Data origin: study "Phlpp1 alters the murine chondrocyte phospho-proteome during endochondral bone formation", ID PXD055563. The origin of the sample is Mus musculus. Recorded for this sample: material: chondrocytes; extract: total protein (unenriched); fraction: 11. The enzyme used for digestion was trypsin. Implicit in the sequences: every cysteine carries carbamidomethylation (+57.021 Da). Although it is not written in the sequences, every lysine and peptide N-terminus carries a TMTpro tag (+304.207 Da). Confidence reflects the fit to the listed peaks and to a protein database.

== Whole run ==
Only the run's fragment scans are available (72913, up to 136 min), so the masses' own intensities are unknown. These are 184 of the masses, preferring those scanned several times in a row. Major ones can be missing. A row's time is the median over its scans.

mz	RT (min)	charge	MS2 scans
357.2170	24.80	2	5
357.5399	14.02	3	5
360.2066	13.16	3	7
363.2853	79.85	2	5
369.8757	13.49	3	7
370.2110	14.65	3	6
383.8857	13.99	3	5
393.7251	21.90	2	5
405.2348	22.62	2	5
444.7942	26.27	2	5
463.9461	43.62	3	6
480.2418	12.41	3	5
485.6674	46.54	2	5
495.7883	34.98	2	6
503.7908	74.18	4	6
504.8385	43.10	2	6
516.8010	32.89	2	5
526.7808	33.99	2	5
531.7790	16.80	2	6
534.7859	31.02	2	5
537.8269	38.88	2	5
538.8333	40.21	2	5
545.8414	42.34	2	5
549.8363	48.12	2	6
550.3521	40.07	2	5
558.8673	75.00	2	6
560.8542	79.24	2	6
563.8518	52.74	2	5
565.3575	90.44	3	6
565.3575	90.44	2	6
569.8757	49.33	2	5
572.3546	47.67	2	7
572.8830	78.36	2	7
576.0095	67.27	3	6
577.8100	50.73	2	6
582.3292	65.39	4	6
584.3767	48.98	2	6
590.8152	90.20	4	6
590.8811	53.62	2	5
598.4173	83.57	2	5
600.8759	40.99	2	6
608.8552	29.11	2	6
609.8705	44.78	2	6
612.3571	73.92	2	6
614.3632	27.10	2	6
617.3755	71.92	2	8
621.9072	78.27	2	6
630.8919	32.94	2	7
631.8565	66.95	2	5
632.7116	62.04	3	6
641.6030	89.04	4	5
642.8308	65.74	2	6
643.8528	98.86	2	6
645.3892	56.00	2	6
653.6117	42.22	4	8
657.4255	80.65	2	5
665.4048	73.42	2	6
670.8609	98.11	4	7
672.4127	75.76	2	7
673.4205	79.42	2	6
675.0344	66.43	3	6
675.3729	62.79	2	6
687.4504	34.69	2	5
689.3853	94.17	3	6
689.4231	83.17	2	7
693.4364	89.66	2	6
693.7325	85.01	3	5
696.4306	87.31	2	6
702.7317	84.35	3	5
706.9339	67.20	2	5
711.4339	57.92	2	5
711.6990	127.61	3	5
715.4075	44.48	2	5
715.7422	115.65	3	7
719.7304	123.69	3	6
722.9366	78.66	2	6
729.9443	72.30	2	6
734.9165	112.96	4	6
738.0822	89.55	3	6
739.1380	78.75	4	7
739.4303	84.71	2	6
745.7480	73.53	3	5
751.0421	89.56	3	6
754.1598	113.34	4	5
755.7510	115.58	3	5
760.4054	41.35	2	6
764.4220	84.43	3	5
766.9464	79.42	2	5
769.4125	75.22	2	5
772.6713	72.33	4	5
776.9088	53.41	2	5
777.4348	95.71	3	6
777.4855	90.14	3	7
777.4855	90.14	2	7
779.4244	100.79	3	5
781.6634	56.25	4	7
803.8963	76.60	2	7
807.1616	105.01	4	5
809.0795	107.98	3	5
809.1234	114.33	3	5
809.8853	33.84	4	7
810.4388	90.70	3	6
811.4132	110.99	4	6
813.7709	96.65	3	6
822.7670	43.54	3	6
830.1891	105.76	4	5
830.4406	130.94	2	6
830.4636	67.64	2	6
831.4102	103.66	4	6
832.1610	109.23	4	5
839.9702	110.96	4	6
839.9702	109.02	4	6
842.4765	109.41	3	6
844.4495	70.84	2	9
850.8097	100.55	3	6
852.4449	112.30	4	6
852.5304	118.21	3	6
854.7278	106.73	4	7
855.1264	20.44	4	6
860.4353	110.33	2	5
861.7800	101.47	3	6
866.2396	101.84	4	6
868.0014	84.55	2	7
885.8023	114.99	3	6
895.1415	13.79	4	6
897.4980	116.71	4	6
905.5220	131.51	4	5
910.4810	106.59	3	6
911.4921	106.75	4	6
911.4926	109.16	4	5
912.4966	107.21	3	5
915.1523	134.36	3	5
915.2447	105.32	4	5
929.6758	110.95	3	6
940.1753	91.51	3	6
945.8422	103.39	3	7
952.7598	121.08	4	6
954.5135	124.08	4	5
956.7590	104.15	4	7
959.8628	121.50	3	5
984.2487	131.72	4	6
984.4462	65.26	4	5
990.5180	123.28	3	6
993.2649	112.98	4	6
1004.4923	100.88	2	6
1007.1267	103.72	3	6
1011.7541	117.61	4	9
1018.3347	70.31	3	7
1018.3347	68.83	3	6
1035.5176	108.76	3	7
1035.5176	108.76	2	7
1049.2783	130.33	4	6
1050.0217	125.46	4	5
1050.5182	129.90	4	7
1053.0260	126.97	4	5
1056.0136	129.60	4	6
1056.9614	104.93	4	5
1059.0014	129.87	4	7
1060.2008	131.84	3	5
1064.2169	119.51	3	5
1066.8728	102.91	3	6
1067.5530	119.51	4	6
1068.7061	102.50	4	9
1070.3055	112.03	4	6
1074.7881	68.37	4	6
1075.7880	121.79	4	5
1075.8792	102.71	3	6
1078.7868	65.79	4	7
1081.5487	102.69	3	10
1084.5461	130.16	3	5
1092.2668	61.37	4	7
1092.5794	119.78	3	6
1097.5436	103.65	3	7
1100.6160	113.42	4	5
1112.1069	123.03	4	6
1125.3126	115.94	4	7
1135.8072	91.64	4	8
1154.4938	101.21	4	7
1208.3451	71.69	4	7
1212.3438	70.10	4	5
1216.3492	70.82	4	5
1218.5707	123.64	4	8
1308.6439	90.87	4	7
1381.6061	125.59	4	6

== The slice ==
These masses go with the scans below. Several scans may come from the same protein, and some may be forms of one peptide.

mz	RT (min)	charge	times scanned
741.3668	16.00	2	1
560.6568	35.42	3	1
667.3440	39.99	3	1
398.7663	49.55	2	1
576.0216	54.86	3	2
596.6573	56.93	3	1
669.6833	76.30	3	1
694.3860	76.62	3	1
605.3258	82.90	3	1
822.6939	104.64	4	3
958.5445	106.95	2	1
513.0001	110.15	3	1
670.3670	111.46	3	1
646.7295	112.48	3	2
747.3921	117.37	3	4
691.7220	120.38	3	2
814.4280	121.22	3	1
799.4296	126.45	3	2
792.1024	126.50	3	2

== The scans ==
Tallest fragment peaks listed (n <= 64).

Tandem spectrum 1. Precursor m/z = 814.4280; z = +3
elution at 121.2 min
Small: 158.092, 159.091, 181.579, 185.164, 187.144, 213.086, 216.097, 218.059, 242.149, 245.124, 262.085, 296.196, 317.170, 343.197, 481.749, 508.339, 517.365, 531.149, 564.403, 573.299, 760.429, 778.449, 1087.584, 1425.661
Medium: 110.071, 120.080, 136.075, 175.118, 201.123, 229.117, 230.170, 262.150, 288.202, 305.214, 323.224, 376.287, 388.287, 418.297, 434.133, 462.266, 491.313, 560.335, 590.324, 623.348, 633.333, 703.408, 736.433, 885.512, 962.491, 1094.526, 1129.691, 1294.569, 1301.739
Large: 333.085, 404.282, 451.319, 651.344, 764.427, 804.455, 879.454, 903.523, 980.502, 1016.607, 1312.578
Suggested sequence: VSCLDTCGDLLVTLQSLSR (very strong, 99%)
Source protein: BOS complex subunit NOMO1 (Nomo1, Q6GQT9)
Labelled peaks:
158.092 → y1-NH3
175.118 → y1
201.123 → int VT
216.097 → int QS
218.059 → int CG
229.117 → int LD
242.149 → int LQ
245.124 → y2-NH3
262.085 → int TC
262.150 → y2
305.214 → tag ion
333.085 → int CGD
343.197 → int TLQ
376.287 → a1
404.282 → b1
434.133 → int DTCG
462.266 → y4
491.313 → b2
573.299 → y5-NH3
590.324 → y5
623.348 → a3
633.333 → b3-H2O
651.344 → b3
703.408 → y6
736.433 → a4
764.427 → b4
804.455 → y7
879.454 → b5
885.512 → y8-H2O
903.523 → y8
962.491 → b6-H2O
980.502 → b6
1016.607 → y9
1129.691 → y10
1294.569 → b9-H2O
1301.739 → y12
1312.578 → b9
1425.661 → b10

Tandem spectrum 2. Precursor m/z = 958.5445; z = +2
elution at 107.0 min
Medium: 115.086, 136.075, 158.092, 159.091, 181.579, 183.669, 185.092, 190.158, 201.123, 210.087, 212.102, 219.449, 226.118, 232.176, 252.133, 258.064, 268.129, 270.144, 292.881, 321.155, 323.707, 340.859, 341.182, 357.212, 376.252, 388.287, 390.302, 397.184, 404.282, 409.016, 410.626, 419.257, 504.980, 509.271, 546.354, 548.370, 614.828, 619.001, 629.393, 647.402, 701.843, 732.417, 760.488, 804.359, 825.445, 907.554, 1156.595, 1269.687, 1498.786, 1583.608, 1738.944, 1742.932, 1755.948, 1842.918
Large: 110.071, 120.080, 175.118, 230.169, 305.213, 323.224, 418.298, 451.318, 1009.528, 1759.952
Suggested sequence: LQTLFPSTVSTVYR (very strong, 99%)
Source protein: Cytoplasmic tRNA 2-thiolation protein 2 (Ctu2, Q3U308)
Labelled peaks:
120.080 → imm. F
136.075 → imm. Y
158.092 → y1-NH3
175.118 → y1
305.213 → tag ion
321.155 → y2-NH3
390.302 → a1
418.298 → b1
546.354 → b2
629.393 → b3-H2O
647.402 → b3
760.488 → b4
825.445 → y7
907.554 → b5
1009.528 → y9
1156.595 → y10
1269.687 → y11
1498.786 → y13

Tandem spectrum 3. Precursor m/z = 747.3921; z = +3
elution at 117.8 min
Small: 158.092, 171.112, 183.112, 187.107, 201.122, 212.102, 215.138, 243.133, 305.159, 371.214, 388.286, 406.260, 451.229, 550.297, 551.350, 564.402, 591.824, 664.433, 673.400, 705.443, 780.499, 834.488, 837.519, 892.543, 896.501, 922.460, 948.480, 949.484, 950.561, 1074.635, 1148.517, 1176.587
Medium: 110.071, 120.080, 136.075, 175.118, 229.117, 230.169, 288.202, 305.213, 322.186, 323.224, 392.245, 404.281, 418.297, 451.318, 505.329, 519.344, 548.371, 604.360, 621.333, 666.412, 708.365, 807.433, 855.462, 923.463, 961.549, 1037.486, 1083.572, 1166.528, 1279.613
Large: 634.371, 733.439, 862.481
Suggested sequence: SLEVEVLEDDVSAVEFR (very strong, 99%)
Source protein: BOS complex subunit NOMO1 (Nomo1, Q6GQT9)
Labelled peaks:
120.080 → imm. F
158.092 → y1-NH3
171.112 → int AV
175.118 → y1
187.107 → int VS
201.122 → int EV-CO
215.138 → int LE-CO
229.117 → int EV
243.133 → int LE
305.159 → y2-NH3
305.213 → tag ion
322.186 → y2
392.245 → b1
451.229 → y3
505.329 → b2
550.297 → y4
621.333 → y5
634.371 → b3
705.443 → a4
708.365 → y6
733.439 → b4
807.433 → y7
834.488 → a5
862.481 → b5
922.460 → y8
961.549 → b6
1037.486 → y9
1074.635 → b7
1148.517 → y10-H2O
1166.528 → y10
1279.613 → y11

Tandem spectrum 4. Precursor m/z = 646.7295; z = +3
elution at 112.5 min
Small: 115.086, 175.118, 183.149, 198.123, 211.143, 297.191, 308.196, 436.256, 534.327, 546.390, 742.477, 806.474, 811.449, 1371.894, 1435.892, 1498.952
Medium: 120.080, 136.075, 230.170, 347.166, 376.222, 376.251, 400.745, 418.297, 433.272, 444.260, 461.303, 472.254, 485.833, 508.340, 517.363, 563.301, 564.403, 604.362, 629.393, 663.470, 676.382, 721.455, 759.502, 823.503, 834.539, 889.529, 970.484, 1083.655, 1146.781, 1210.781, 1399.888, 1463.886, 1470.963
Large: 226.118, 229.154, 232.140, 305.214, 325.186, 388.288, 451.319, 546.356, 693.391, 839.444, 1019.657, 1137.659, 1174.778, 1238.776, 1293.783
Suggested sequence: AGLM[+15.9949]LKPQVFPL (very strong, 99%)
Source protein: BOS complex subunit NOMO1 (Nomo1, Q6GQT9)
Labelled peaks:
120.080 → imm. F
211.143 → y2-H2O
229.154 → y2
305.214 → tag ion
325.186 → int PQV
376.222 → y3
376.251 → b1
433.272 → b2
472.254 → int PQVF
546.356 → b3
629.393 → b4-CH4SO
693.391 → b4
742.477 → b5-CH4SO
806.474 → b5
1174.778 → b6-CH4SO
1210.781 → a6
1238.776 → b6
1399.888 → b8-CH4SO
1435.892 → a8
1463.886 → b8
1498.952 → b9-CH4SO

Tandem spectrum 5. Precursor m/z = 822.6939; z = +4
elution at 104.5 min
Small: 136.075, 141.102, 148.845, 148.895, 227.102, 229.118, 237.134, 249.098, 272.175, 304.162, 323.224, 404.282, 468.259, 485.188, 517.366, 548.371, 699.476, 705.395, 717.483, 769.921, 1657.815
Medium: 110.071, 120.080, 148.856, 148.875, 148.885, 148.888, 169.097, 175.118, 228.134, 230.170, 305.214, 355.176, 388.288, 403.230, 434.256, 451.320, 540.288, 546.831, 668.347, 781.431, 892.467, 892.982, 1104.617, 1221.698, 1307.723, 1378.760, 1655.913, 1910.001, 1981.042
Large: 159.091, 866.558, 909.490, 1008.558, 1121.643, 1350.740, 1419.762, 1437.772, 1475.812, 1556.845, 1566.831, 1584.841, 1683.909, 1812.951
Suggested sequence: EKPEEESFVEPAWLVQLQHVER (very strong, 99%)
Source protein: Protein transport protein Sec16A (Sec16a, E9QAT4)
Labelled peaks:
110.071 → imm. H
120.080 → imm. F
141.102 → int PA-CO
159.091 → imm. W
169.097 → int PA
175.118 → y1
227.102 → int PE
228.134 → int VQ
229.118 → int VE
237.134 → int HV
304.162 → y2
305.214 → tag ion
355.176 → int PAW
403.230 → y3
434.256 → b1
468.259 → int PAWL
485.188 → int PEEE
540.288 → y4
546.831 → b4++
668.347 → y5
781.431 → y6
866.558 → b2
892.467 → y7-NH3
909.490 → y7
1008.558 → y8
1104.617 → y9-NH3
1121.643 → y9
1221.698 → b5
1307.723 → y10
1350.740 → b6
1378.760 → y11
1419.762 → b7-H2O
1437.772 → b7
1475.812 → y12
1556.845 → a8
1566.831 → b8-H2O
1584.841 → b8
1655.913 → a9
1683.909 → b9
1812.951 → b10
1910.001 → b11
1981.042 → b12

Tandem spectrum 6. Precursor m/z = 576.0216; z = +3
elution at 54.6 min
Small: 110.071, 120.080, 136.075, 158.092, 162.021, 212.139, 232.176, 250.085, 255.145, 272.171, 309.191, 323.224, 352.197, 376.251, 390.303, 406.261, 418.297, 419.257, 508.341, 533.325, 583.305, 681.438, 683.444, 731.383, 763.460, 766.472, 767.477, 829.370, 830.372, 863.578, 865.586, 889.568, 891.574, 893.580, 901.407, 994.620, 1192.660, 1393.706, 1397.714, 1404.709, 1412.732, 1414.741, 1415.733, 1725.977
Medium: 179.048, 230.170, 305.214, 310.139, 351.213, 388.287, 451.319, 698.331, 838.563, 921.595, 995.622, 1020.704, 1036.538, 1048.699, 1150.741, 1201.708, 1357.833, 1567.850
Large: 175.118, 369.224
Suggested sequence: TKPLPPDPPR (very strong, 99%)
Source protein: Fibronectin type-III domain-containing protein 3A (Fndc3a, Q8BX90)
Labelled peaks:
158.092 → y1-NH3
175.118 → y1
255.145 → y2-NH3
272.171 → y2
305.214 → tag ion
310.139 → int PPD
351.213 → y3-H2O
352.197 → y3-NH3
369.224 → y3
406.261 → b1
838.563 → b2
1020.704 → a4
1048.699 → b4
1357.833 → b7

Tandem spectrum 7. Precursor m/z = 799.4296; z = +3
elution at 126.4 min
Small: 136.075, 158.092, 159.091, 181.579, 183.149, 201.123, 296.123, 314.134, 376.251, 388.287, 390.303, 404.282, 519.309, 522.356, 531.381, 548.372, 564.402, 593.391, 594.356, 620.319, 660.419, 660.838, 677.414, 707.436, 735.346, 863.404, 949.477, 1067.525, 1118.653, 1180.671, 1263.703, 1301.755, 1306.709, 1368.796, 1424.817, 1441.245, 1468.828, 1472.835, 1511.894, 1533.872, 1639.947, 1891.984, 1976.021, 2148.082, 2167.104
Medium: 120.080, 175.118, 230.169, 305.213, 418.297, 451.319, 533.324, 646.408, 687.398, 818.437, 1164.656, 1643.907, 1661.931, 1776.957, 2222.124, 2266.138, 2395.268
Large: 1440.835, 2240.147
Suggested sequence: unidentified

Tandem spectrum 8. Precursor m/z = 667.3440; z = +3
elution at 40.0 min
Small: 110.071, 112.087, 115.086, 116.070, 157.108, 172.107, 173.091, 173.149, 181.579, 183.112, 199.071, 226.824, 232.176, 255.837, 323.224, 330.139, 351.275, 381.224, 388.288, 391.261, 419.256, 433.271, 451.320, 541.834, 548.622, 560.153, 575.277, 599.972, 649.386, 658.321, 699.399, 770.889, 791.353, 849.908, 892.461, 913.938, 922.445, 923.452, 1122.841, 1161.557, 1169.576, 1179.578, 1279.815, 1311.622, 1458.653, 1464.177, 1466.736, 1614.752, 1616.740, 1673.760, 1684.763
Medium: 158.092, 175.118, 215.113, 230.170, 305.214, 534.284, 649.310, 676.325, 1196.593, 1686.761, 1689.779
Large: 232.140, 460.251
Suggested sequence: NDDQKDTDLDGR (very strong, 99%)
Source protein: Cartilage oligomeric matrix protein (Comp, Q9R0G6)
Labelled peaks:
112.087 → imm. R-NH3
157.108 → y1-H2O
158.092 → y1-NH3
175.118 → y1
215.113 → y2-NH3
232.140 → y2
305.214 → tag ion
330.139 → y3-NH3
391.261 → a1
419.256 → b1
460.251 → y4
534.284 → b2
575.277 → y5
649.310 → b3
649.386 → int KDT
658.321 → y6-H2O
676.325 → y6
770.889 → b8++
791.353 → y7
1466.736 → y10

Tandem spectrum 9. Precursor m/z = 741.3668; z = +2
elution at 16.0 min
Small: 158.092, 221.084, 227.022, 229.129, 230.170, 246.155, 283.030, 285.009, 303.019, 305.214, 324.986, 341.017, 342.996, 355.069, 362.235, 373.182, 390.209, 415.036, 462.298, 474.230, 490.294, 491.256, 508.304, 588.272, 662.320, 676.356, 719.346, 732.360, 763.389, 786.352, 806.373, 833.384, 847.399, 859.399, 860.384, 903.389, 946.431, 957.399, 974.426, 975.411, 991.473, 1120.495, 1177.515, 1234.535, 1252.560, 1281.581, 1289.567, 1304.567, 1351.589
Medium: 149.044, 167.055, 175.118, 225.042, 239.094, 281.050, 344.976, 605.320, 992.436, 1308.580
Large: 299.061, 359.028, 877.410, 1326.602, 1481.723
Suggested sequence: GQN[+0.9840]ASGGNTGSAR (very strong, 99%)
Source protein: Fibronectin type-III domain-containing protein 3A (Fndc3a, Q8BX90)
Labelled peaks:
158.092 → y1-NH3
175.118 → y1
229.129 → y2-NH3
246.155 → y2
305.214 → tag ion
362.235 → b1
373.182 → y4-NH3
390.209 → y4
462.298 → a2
474.230 → y5-NH3
490.294 → b2
491.256 → y5
588.272 → y6-NH3
605.320 → b3
662.320 → y7
676.356 → b4
719.346 → y8
732.360 → precursor-H2O++
763.389 → b5
806.373 → y9
859.399 → y10-H2O
860.384 → y10-NH3
877.410 → y10
974.426 → y11-H2O
975.411 → y11-NH3
991.473 → b8
992.436 → y11
1120.495 → y12
1481.723 → precursor

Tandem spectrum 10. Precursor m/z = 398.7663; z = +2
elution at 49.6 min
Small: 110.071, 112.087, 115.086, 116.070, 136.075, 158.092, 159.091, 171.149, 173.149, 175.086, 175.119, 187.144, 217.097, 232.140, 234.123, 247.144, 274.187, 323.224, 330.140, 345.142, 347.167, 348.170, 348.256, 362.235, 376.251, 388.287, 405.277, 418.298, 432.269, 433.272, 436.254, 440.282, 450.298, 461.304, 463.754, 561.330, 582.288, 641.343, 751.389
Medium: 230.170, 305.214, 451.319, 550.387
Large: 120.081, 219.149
Suggested sequence: not identified

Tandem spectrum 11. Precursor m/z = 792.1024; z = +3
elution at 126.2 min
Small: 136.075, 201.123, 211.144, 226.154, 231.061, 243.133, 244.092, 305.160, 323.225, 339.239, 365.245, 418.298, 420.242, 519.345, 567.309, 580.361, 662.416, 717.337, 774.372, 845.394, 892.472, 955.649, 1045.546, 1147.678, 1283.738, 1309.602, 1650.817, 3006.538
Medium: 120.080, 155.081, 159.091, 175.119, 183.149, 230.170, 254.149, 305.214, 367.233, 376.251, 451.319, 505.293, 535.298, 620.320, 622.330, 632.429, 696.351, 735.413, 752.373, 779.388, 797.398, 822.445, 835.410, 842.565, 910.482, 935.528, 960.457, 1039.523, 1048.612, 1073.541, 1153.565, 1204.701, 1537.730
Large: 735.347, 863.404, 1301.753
Suggested sequence: AEDDQPLPGVLLSLSGGVFR (very strong, 99%)
Source protein: BOS complex subunit NOMO1 (Nomo1, Q6GQT9)
Labelled peaks:
120.080 → imm. F
155.081 → int PG
175.119 → y1
183.149 → int PL-CO
201.123 → int LS
211.144 → int PL
231.061 → int DD
244.092 → int DQ
254.149 → int PGV
305.160 → y2-NH3
305.214 → tag ion
367.233 → int LPGV
376.251 → b1
505.293 → b2
535.298 → y5
620.320 → b3
622.330 → y6
717.337 → b4-H2O
735.347 → b4
735.413 → y7
822.445 → y8
835.410 → a5
845.394 → b5-H2O
863.404 → b5
935.528 → y9
960.457 → b6
1045.546 → a7
1048.612 → y10
1073.541 → b7
1147.678 → y11
1153.565 → b8-NH3
1204.701 → y12
1283.738 → y13-H2O
1301.753 → y13

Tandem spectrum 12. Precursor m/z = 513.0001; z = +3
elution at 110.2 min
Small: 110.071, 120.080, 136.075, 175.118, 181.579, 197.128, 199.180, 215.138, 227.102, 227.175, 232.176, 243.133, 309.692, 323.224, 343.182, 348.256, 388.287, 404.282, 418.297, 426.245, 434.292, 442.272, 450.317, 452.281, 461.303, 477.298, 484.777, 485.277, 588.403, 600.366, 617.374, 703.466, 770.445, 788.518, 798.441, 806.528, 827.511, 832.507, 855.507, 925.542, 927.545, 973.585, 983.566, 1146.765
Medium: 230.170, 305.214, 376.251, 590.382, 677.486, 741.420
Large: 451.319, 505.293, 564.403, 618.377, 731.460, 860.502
Suggested sequence: AELLEIIK (very strong, 99%)
Source protein: Putative pre-mRNA-splicing factor ATP-dependent RNA helicase DHX32 (Dhx32, Q8BZS9)
Labelled peaks:
199.180 → int LL-CO
215.138 → int EL-CO
227.175 → int LL
243.133 → int EL
305.214 → tag ion
348.256 → a1
376.251 → b1
434.292 → y1-NH3
451.319 → y1
477.298 → a2
505.293 → b2
564.403 → y2
590.382 → a3
600.366 → b3-H2O
618.377 → b3
677.486 → y3
703.466 → a4
731.460 → b4
788.518 → y4-H2O
806.528 → y4
832.507 → a5
860.502 → b5
973.585 → b6

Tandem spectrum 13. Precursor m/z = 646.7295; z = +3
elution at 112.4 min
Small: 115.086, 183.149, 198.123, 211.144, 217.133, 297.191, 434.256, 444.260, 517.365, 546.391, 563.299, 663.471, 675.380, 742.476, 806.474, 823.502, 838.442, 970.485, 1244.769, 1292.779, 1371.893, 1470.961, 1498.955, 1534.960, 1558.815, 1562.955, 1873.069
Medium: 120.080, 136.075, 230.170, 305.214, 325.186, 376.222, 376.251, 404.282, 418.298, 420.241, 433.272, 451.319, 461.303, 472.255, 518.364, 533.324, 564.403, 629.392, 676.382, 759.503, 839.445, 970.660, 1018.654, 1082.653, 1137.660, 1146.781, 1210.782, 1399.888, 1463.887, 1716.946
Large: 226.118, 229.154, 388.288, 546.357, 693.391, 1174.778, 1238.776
The same precursor as scan 4 and at about the same time. Recurring here: that scan's b2, b3, b4, b5, b6, b8, y2 and y3.
Suggested sequence: AGLM[+15.9949]LKPQVFPL (very strong, 99%)
Source protein: BOS complex subunit NOMO1 (Nomo1, Q6GQT9)
Labelled peaks:
120.080 → imm. F
211.144 → y2-H2O
229.154 → y2
305.214 → tag ion
325.186 → int PQV
376.222 → y3
376.251 → b1
433.272 → b2
472.255 → int PQVF
518.364 → a3
546.357 → b3
629.392 → b4-CH4SO
675.380 → b4-H2O
693.391 → b4
742.476 → b5-CH4SO
806.474 → b5
1174.778 → b6-CH4SO
1210.782 → a6
1238.776 → b6
1399.888 → b8-CH4SO
1463.887 → b8
1498.955 → b9-CH4SO
1534.960 → a9
1562.955 → b9

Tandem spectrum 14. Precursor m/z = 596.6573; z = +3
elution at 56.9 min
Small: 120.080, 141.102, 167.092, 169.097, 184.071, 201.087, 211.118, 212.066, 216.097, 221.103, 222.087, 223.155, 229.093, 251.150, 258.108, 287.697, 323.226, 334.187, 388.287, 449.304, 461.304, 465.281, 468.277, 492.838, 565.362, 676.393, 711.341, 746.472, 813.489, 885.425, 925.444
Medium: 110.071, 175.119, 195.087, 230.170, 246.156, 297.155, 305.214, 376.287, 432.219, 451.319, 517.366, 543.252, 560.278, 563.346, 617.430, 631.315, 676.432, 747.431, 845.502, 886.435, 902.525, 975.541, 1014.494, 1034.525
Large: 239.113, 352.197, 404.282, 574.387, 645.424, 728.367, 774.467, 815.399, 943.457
Suggested sequence: VLGAEAGASPAQGEAR (very strong, 99%)
Source protein: Cytoplasmic tRNA 2-thiolation protein 2 (Ctu2, Q3U308)
Labelled peaks:
141.102 → int PA-CO
169.097 → int PA
175.119 → y1
201.087 → int AE
216.097 → int GAS
246.156 → y2
258.108 → int GAE
297.155 → int PAQ
305.214 → tag ion
376.287 → a1
404.282 → b1
432.219 → y4
517.366 → b2
543.252 → y5-NH3
560.278 → y5
574.387 → b3
617.430 → a4
631.315 → y6
645.424 → b4
711.341 → y7-NH3
728.367 → y7
746.472 → a5
774.467 → b5
815.399 → y8
845.502 → b6
886.435 → y9
902.525 → b7
925.444 → y10-H2O
943.457 → y10
1014.494 → y11

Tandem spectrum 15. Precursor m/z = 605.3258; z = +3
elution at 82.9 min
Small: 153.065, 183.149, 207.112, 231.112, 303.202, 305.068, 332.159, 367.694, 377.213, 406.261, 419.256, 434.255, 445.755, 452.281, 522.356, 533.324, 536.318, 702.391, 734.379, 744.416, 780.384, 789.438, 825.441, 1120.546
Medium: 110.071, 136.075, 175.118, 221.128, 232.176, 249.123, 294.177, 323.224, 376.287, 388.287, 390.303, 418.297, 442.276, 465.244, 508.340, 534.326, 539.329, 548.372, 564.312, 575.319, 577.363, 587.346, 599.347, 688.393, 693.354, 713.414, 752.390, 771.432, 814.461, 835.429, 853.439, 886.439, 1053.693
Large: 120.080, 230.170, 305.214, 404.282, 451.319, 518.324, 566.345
Suggested sequence: VNSM[+15.9949]TFTFDK (very strong, 99%)
Source protein: BOS complex subunit NOMO1 (Nomo1, Q6GQT9)
Labelled peaks:
120.080 → imm. F
221.128 → int TF-CO
231.112 → int TF-H2O
249.123 → int TF
305.214 → tag ion
376.287 → a1
404.282 → b1
451.319 → y1
518.324 → b2
566.345 → y2
577.363 → a3
587.346 → b3-H2O
688.393 → b4-CH4SO
713.414 → y3
734.379 → b4-H2O
752.390 → b4
789.438 → b5-CH4SO
814.461 → y4
825.441 → a5
835.429 → b5-H2O
853.439 → b5

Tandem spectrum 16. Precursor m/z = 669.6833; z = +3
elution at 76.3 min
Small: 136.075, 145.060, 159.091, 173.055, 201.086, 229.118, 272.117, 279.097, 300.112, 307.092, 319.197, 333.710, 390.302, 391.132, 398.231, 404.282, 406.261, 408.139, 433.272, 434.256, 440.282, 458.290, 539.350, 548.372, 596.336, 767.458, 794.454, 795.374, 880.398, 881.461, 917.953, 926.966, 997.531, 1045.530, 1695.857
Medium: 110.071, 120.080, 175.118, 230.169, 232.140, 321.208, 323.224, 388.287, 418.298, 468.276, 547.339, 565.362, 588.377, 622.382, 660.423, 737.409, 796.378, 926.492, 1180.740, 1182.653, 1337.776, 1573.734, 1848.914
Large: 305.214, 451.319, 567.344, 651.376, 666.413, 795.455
Suggested sequence: YVVEMAEGSN[+0.9840]GNK (very strong, 99%)
Source protein: Fibronectin type-III domain-containing protein 3A (Fndc3a, Q8BX90)
Labelled peaks:
136.075 → imm. Y
145.060 → int GS
173.055 → int N[+0.9840]G
201.086 → int AE
229.118 → int VE
305.214 → tag ion
440.282 → a1
451.319 → y1
468.276 → b1
539.350 → a2
565.362 → y2
567.344 → b2
622.382 → y3
666.413 → b3
737.409 → y4
767.458 → a4
795.455 → b4
881.461 → y6
926.492 → b5
997.531 → b6

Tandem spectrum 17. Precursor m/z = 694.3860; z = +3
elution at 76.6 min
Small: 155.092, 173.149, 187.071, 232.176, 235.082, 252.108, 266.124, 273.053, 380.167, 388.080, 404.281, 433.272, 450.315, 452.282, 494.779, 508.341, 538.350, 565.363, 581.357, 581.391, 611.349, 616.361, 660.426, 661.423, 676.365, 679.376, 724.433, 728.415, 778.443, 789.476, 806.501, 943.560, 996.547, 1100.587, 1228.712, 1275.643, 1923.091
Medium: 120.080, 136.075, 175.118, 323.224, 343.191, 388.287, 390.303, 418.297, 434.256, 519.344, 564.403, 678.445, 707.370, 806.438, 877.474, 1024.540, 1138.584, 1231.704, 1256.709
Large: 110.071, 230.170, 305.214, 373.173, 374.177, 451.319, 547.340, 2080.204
Suggested sequence: LECVAFNHQNLK (very strong, 99%)
Source protein: Fibronectin type-III domain-containing protein 3A (Fndc3a, Q8BX90)
Labelled peaks:
110.071 → imm. H
120.080 → imm. F
252.108 → int NH
266.124 → int HQ
305.214 → tag ion
380.167 → int NHQ
390.303 → a1
418.297 → b1
451.319 → y1
519.344 → a2
547.340 → b2
564.403 → y2
661.423 → y3-NH3
678.445 → y3
679.376 → a3
707.370 → b3
778.443 → a4
789.476 → y4-NH3
806.438 → b4
806.501 → y4
877.474 → b5
943.560 → y5
996.547 → a6
1024.540 → b6
1138.584 → b7
1275.643 → b8

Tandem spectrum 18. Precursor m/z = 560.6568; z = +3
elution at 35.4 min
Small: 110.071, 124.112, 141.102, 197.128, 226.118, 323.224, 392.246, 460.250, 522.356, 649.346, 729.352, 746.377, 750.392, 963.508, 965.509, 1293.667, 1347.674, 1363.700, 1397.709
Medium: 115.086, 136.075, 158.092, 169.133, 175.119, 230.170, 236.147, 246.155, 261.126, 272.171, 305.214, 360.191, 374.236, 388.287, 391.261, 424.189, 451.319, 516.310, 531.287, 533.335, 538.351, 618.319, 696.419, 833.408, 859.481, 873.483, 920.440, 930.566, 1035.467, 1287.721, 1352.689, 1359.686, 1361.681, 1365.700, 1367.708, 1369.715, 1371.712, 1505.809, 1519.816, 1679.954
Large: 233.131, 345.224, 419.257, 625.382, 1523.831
Suggested sequence: SQETPEKPR (strong, 90%)
Source protein: Male-specific lethal 1 homolog (Msl1, Q6PDM1)
Labelled peaks:
158.092 → y1-NH3
175.119 → y1
272.171 → y2
305.214 → tag ion
392.246 → b1
516.310 → y6++
649.346 → b3
750.392 → b4
930.566 → y5
1679.954 → precursor

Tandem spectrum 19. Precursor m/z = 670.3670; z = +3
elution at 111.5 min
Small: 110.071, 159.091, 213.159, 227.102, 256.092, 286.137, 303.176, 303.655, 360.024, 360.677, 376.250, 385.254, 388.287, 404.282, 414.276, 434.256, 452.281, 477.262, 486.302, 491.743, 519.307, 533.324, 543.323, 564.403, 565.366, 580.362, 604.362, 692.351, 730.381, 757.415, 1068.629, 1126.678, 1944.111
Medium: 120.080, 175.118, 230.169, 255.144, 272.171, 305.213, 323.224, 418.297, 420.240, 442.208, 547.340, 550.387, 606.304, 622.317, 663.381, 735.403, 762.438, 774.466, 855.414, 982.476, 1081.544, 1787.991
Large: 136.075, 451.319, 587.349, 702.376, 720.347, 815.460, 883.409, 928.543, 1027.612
Suggested sequence: DGENYVVLLDTTLPR (very strong, 99%)
Source protein: BOS complex subunit NOMO1 (Nomo1, Q6GQT9)
Labelled peaks:
136.075 → imm. Y
175.118 → y1
213.159 → int VL
255.144 → y2-NH3
272.171 → y2
305.213 → tag ion
385.254 → y3
420.240 → b1
477.262 → b2
486.302 → y4
587.349 → y5
606.304 → b3
692.351 → a4
702.376 → y6
720.347 → b4
815.460 → y7
855.414 → a5
883.409 → b5
928.543 → y8
982.476 → b6
1027.612 → y9
1081.544 → b7
1126.678 → y10

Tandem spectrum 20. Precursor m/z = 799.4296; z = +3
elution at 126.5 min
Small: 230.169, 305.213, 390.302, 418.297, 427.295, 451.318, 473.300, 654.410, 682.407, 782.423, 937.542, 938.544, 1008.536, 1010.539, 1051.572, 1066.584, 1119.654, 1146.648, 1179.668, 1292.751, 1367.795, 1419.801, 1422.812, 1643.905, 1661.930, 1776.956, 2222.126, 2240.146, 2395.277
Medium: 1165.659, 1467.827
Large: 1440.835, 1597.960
Suggested sequence: ISLSPFSASDSAYEWK (weak, 50%); or AEDDQPLPGVLLSLSGGVFR plus a sodium ion in place of a proton (+21.982 Da), site not determined (very weak, 10%); or APQRFCGSFSRISM[+15.9949]K (very weak, 5%); or something unlisted (very weak, 35%)
More than one peptide fits the precursor and some of the fragments.
Labelled peaks for the leading candidate:
305.213 → tag ion
390.302 → a1
418.297 → b1
451.318 → y1

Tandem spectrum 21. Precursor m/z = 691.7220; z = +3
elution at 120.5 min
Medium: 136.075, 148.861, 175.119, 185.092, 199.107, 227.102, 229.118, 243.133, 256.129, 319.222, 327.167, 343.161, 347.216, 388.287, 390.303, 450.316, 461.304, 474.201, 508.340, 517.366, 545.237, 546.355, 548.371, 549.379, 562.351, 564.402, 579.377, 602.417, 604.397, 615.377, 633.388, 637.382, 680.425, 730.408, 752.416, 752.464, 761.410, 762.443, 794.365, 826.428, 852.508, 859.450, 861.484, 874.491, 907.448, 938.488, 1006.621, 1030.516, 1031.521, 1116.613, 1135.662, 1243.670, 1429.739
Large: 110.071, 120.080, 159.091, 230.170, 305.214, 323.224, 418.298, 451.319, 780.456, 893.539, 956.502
Suggested sequence: IQSFILEWDEGK (very strong, 99%)
Source protein: Fibronectin type-III domain-containing protein 3A (Fndc3a, Q8BX90)
Labelled peaks:
120.080 → imm. F
159.091 → imm. W
243.133 → int LE
305.214 → tag ion
390.303 → a1
418.298 → b1
451.319 → y1
508.340 → y2
546.355 → b2
615.377 → b3-H2O
633.388 → b3
637.382 → y3
752.416 → y4
752.464 → a4
762.443 → b4-H2O
780.456 → b4
893.539 → b5
938.488 → y5
1006.621 → b6
1135.662 → b7

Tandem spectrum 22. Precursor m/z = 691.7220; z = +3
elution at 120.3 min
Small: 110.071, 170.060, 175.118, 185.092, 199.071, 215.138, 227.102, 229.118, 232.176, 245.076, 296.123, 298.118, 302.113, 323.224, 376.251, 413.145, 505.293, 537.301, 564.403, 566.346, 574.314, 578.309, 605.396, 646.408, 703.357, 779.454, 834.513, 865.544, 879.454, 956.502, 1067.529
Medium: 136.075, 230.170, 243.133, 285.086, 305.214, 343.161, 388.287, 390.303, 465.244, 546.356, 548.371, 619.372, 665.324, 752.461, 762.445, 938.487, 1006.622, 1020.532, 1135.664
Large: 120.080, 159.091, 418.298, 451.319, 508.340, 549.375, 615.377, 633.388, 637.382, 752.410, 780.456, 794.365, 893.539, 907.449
Same precursor as scan 21 and at about the same time. The peaks in common include that scan's b5, b6, b7, y1, y2, y3, y4 and y5.
Suggested sequence: IQSFILEWDEGK (very strong, 99%)
Source protein: Fibronectin type-III domain-containing protein 3A (Fndc3a, Q8BX90)
Labelled peaks:
120.080 → imm. F
159.091 → imm. W
215.138 → int LE-CO
243.133 → int LE
245.076 → int DE
302.113 → int WD
305.214 → tag ion
390.303 → a1
418.298 → b1
451.319 → y1
508.340 → y2
546.356 → b2
605.396 → a3
615.377 → b3-H2O
619.372 → y3-H2O
633.388 → b3
637.382 → y3
752.410 → y4
752.461 → a4
762.445 → b4-H2O
780.456 → b4
865.544 → a5
893.539 → b5
938.487 → y5
1006.622 → b6
1067.529 → y6
1135.664 → b7

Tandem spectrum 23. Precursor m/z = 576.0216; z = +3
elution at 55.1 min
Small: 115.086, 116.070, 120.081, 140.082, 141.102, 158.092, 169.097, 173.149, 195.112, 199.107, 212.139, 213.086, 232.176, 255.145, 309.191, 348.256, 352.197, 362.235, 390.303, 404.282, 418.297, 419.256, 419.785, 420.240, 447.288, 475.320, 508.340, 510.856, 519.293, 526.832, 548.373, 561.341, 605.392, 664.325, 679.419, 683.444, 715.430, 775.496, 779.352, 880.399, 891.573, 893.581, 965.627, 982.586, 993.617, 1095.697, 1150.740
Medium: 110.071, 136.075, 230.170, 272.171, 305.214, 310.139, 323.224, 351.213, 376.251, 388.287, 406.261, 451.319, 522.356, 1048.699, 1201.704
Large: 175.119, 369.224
Same precursor as scan 6. Shared peaks include that scan's b1, b4, y1, y2 and y3.
Suggested sequence: TKPLPPDPPR (very strong, 99%)
Source protein: Fibronectin type-III domain-containing protein 3A (Fndc3a, Q8BX90)
Labelled peaks:
158.092 → y1-NH3
175.119 → y1
255.145 → y2-NH3
272.171 → y2
305.214 → tag ion
310.139 → int PPD
351.213 → y3-H2O
352.197 → y3-NH3
369.224 → y3
406.261 → b1
419.785 → b2++
679.419 → b7++
1048.699 → b4

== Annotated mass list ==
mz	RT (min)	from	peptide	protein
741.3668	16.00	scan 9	GQN[+0.9840]ASGGNTGSAR	Fndc3a
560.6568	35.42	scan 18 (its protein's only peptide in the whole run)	SQETPEKPR	Msl1 (rests on one peptide)
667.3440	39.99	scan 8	NDDQKDTDLDGR	Comp
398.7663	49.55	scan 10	unlabelled	-
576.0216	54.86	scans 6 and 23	TKPLPPDPPR	Fndc3a
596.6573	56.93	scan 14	VLGAEAGASPAQGEAR	Ctu2
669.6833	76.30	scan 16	YVVEMAEGSN[+0.9840]GNK	Fndc3a
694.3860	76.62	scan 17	LECVAFNHQNLK	Fndc3a
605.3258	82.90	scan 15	VNSM[+15.9949]TFTFDK	Nomo1
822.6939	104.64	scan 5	EKPEEESFVEPAWLVQLQHVER	Sec16a
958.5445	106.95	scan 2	LQTLFPSTVSTVYR	Ctu2
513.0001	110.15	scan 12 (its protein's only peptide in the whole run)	AELLEIIK	Dhx32 (rests on one peptide)
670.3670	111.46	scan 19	DGENYVVLLDTTLPR	Nomo1
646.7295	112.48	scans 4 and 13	AGLM[+15.9949]LKPQVFPL	Nomo1
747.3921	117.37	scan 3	SLEVEVLEDDVSAVEFR	Nomo1
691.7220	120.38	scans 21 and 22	IQSFILEWDEGK	Fndc3a
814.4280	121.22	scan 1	VSCLDTCGDLLVTLQSLSR	Nomo1
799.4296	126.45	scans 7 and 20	ISLSPFSASDSAYEWK (uncertain)	-
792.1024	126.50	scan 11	AEDDQPLPGVLLSLSGGVFR	Nomo1

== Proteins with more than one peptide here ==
- Scans 1, 3, 4, 11, 13, 15 and 19: 6 peptides of BOS complex subunit NOMO1 (Nomo1, Q6GQT9). These scans cover residues 467-478, 501-519, 532-541, 562-578, 876-895 and 1098-1112 of its 1214 residues.
- Scans 2 and 14: 2 peptides of Cytoplasmic tRNA 2-thiolation protein 2 (Ctu2, Q3U308). These scans cover residues 192-207 and 359-372 of its 514 residues.
- Scans 6, 9, 16, 17, 21, 22 and 23: 5 peptides of Fibronectin type-III domain-containing protein 3A (Fndc3a, Q8BX90). These scans cover residues 224-236, 401-412, 599-611 and 947-968 of its 1198 residues.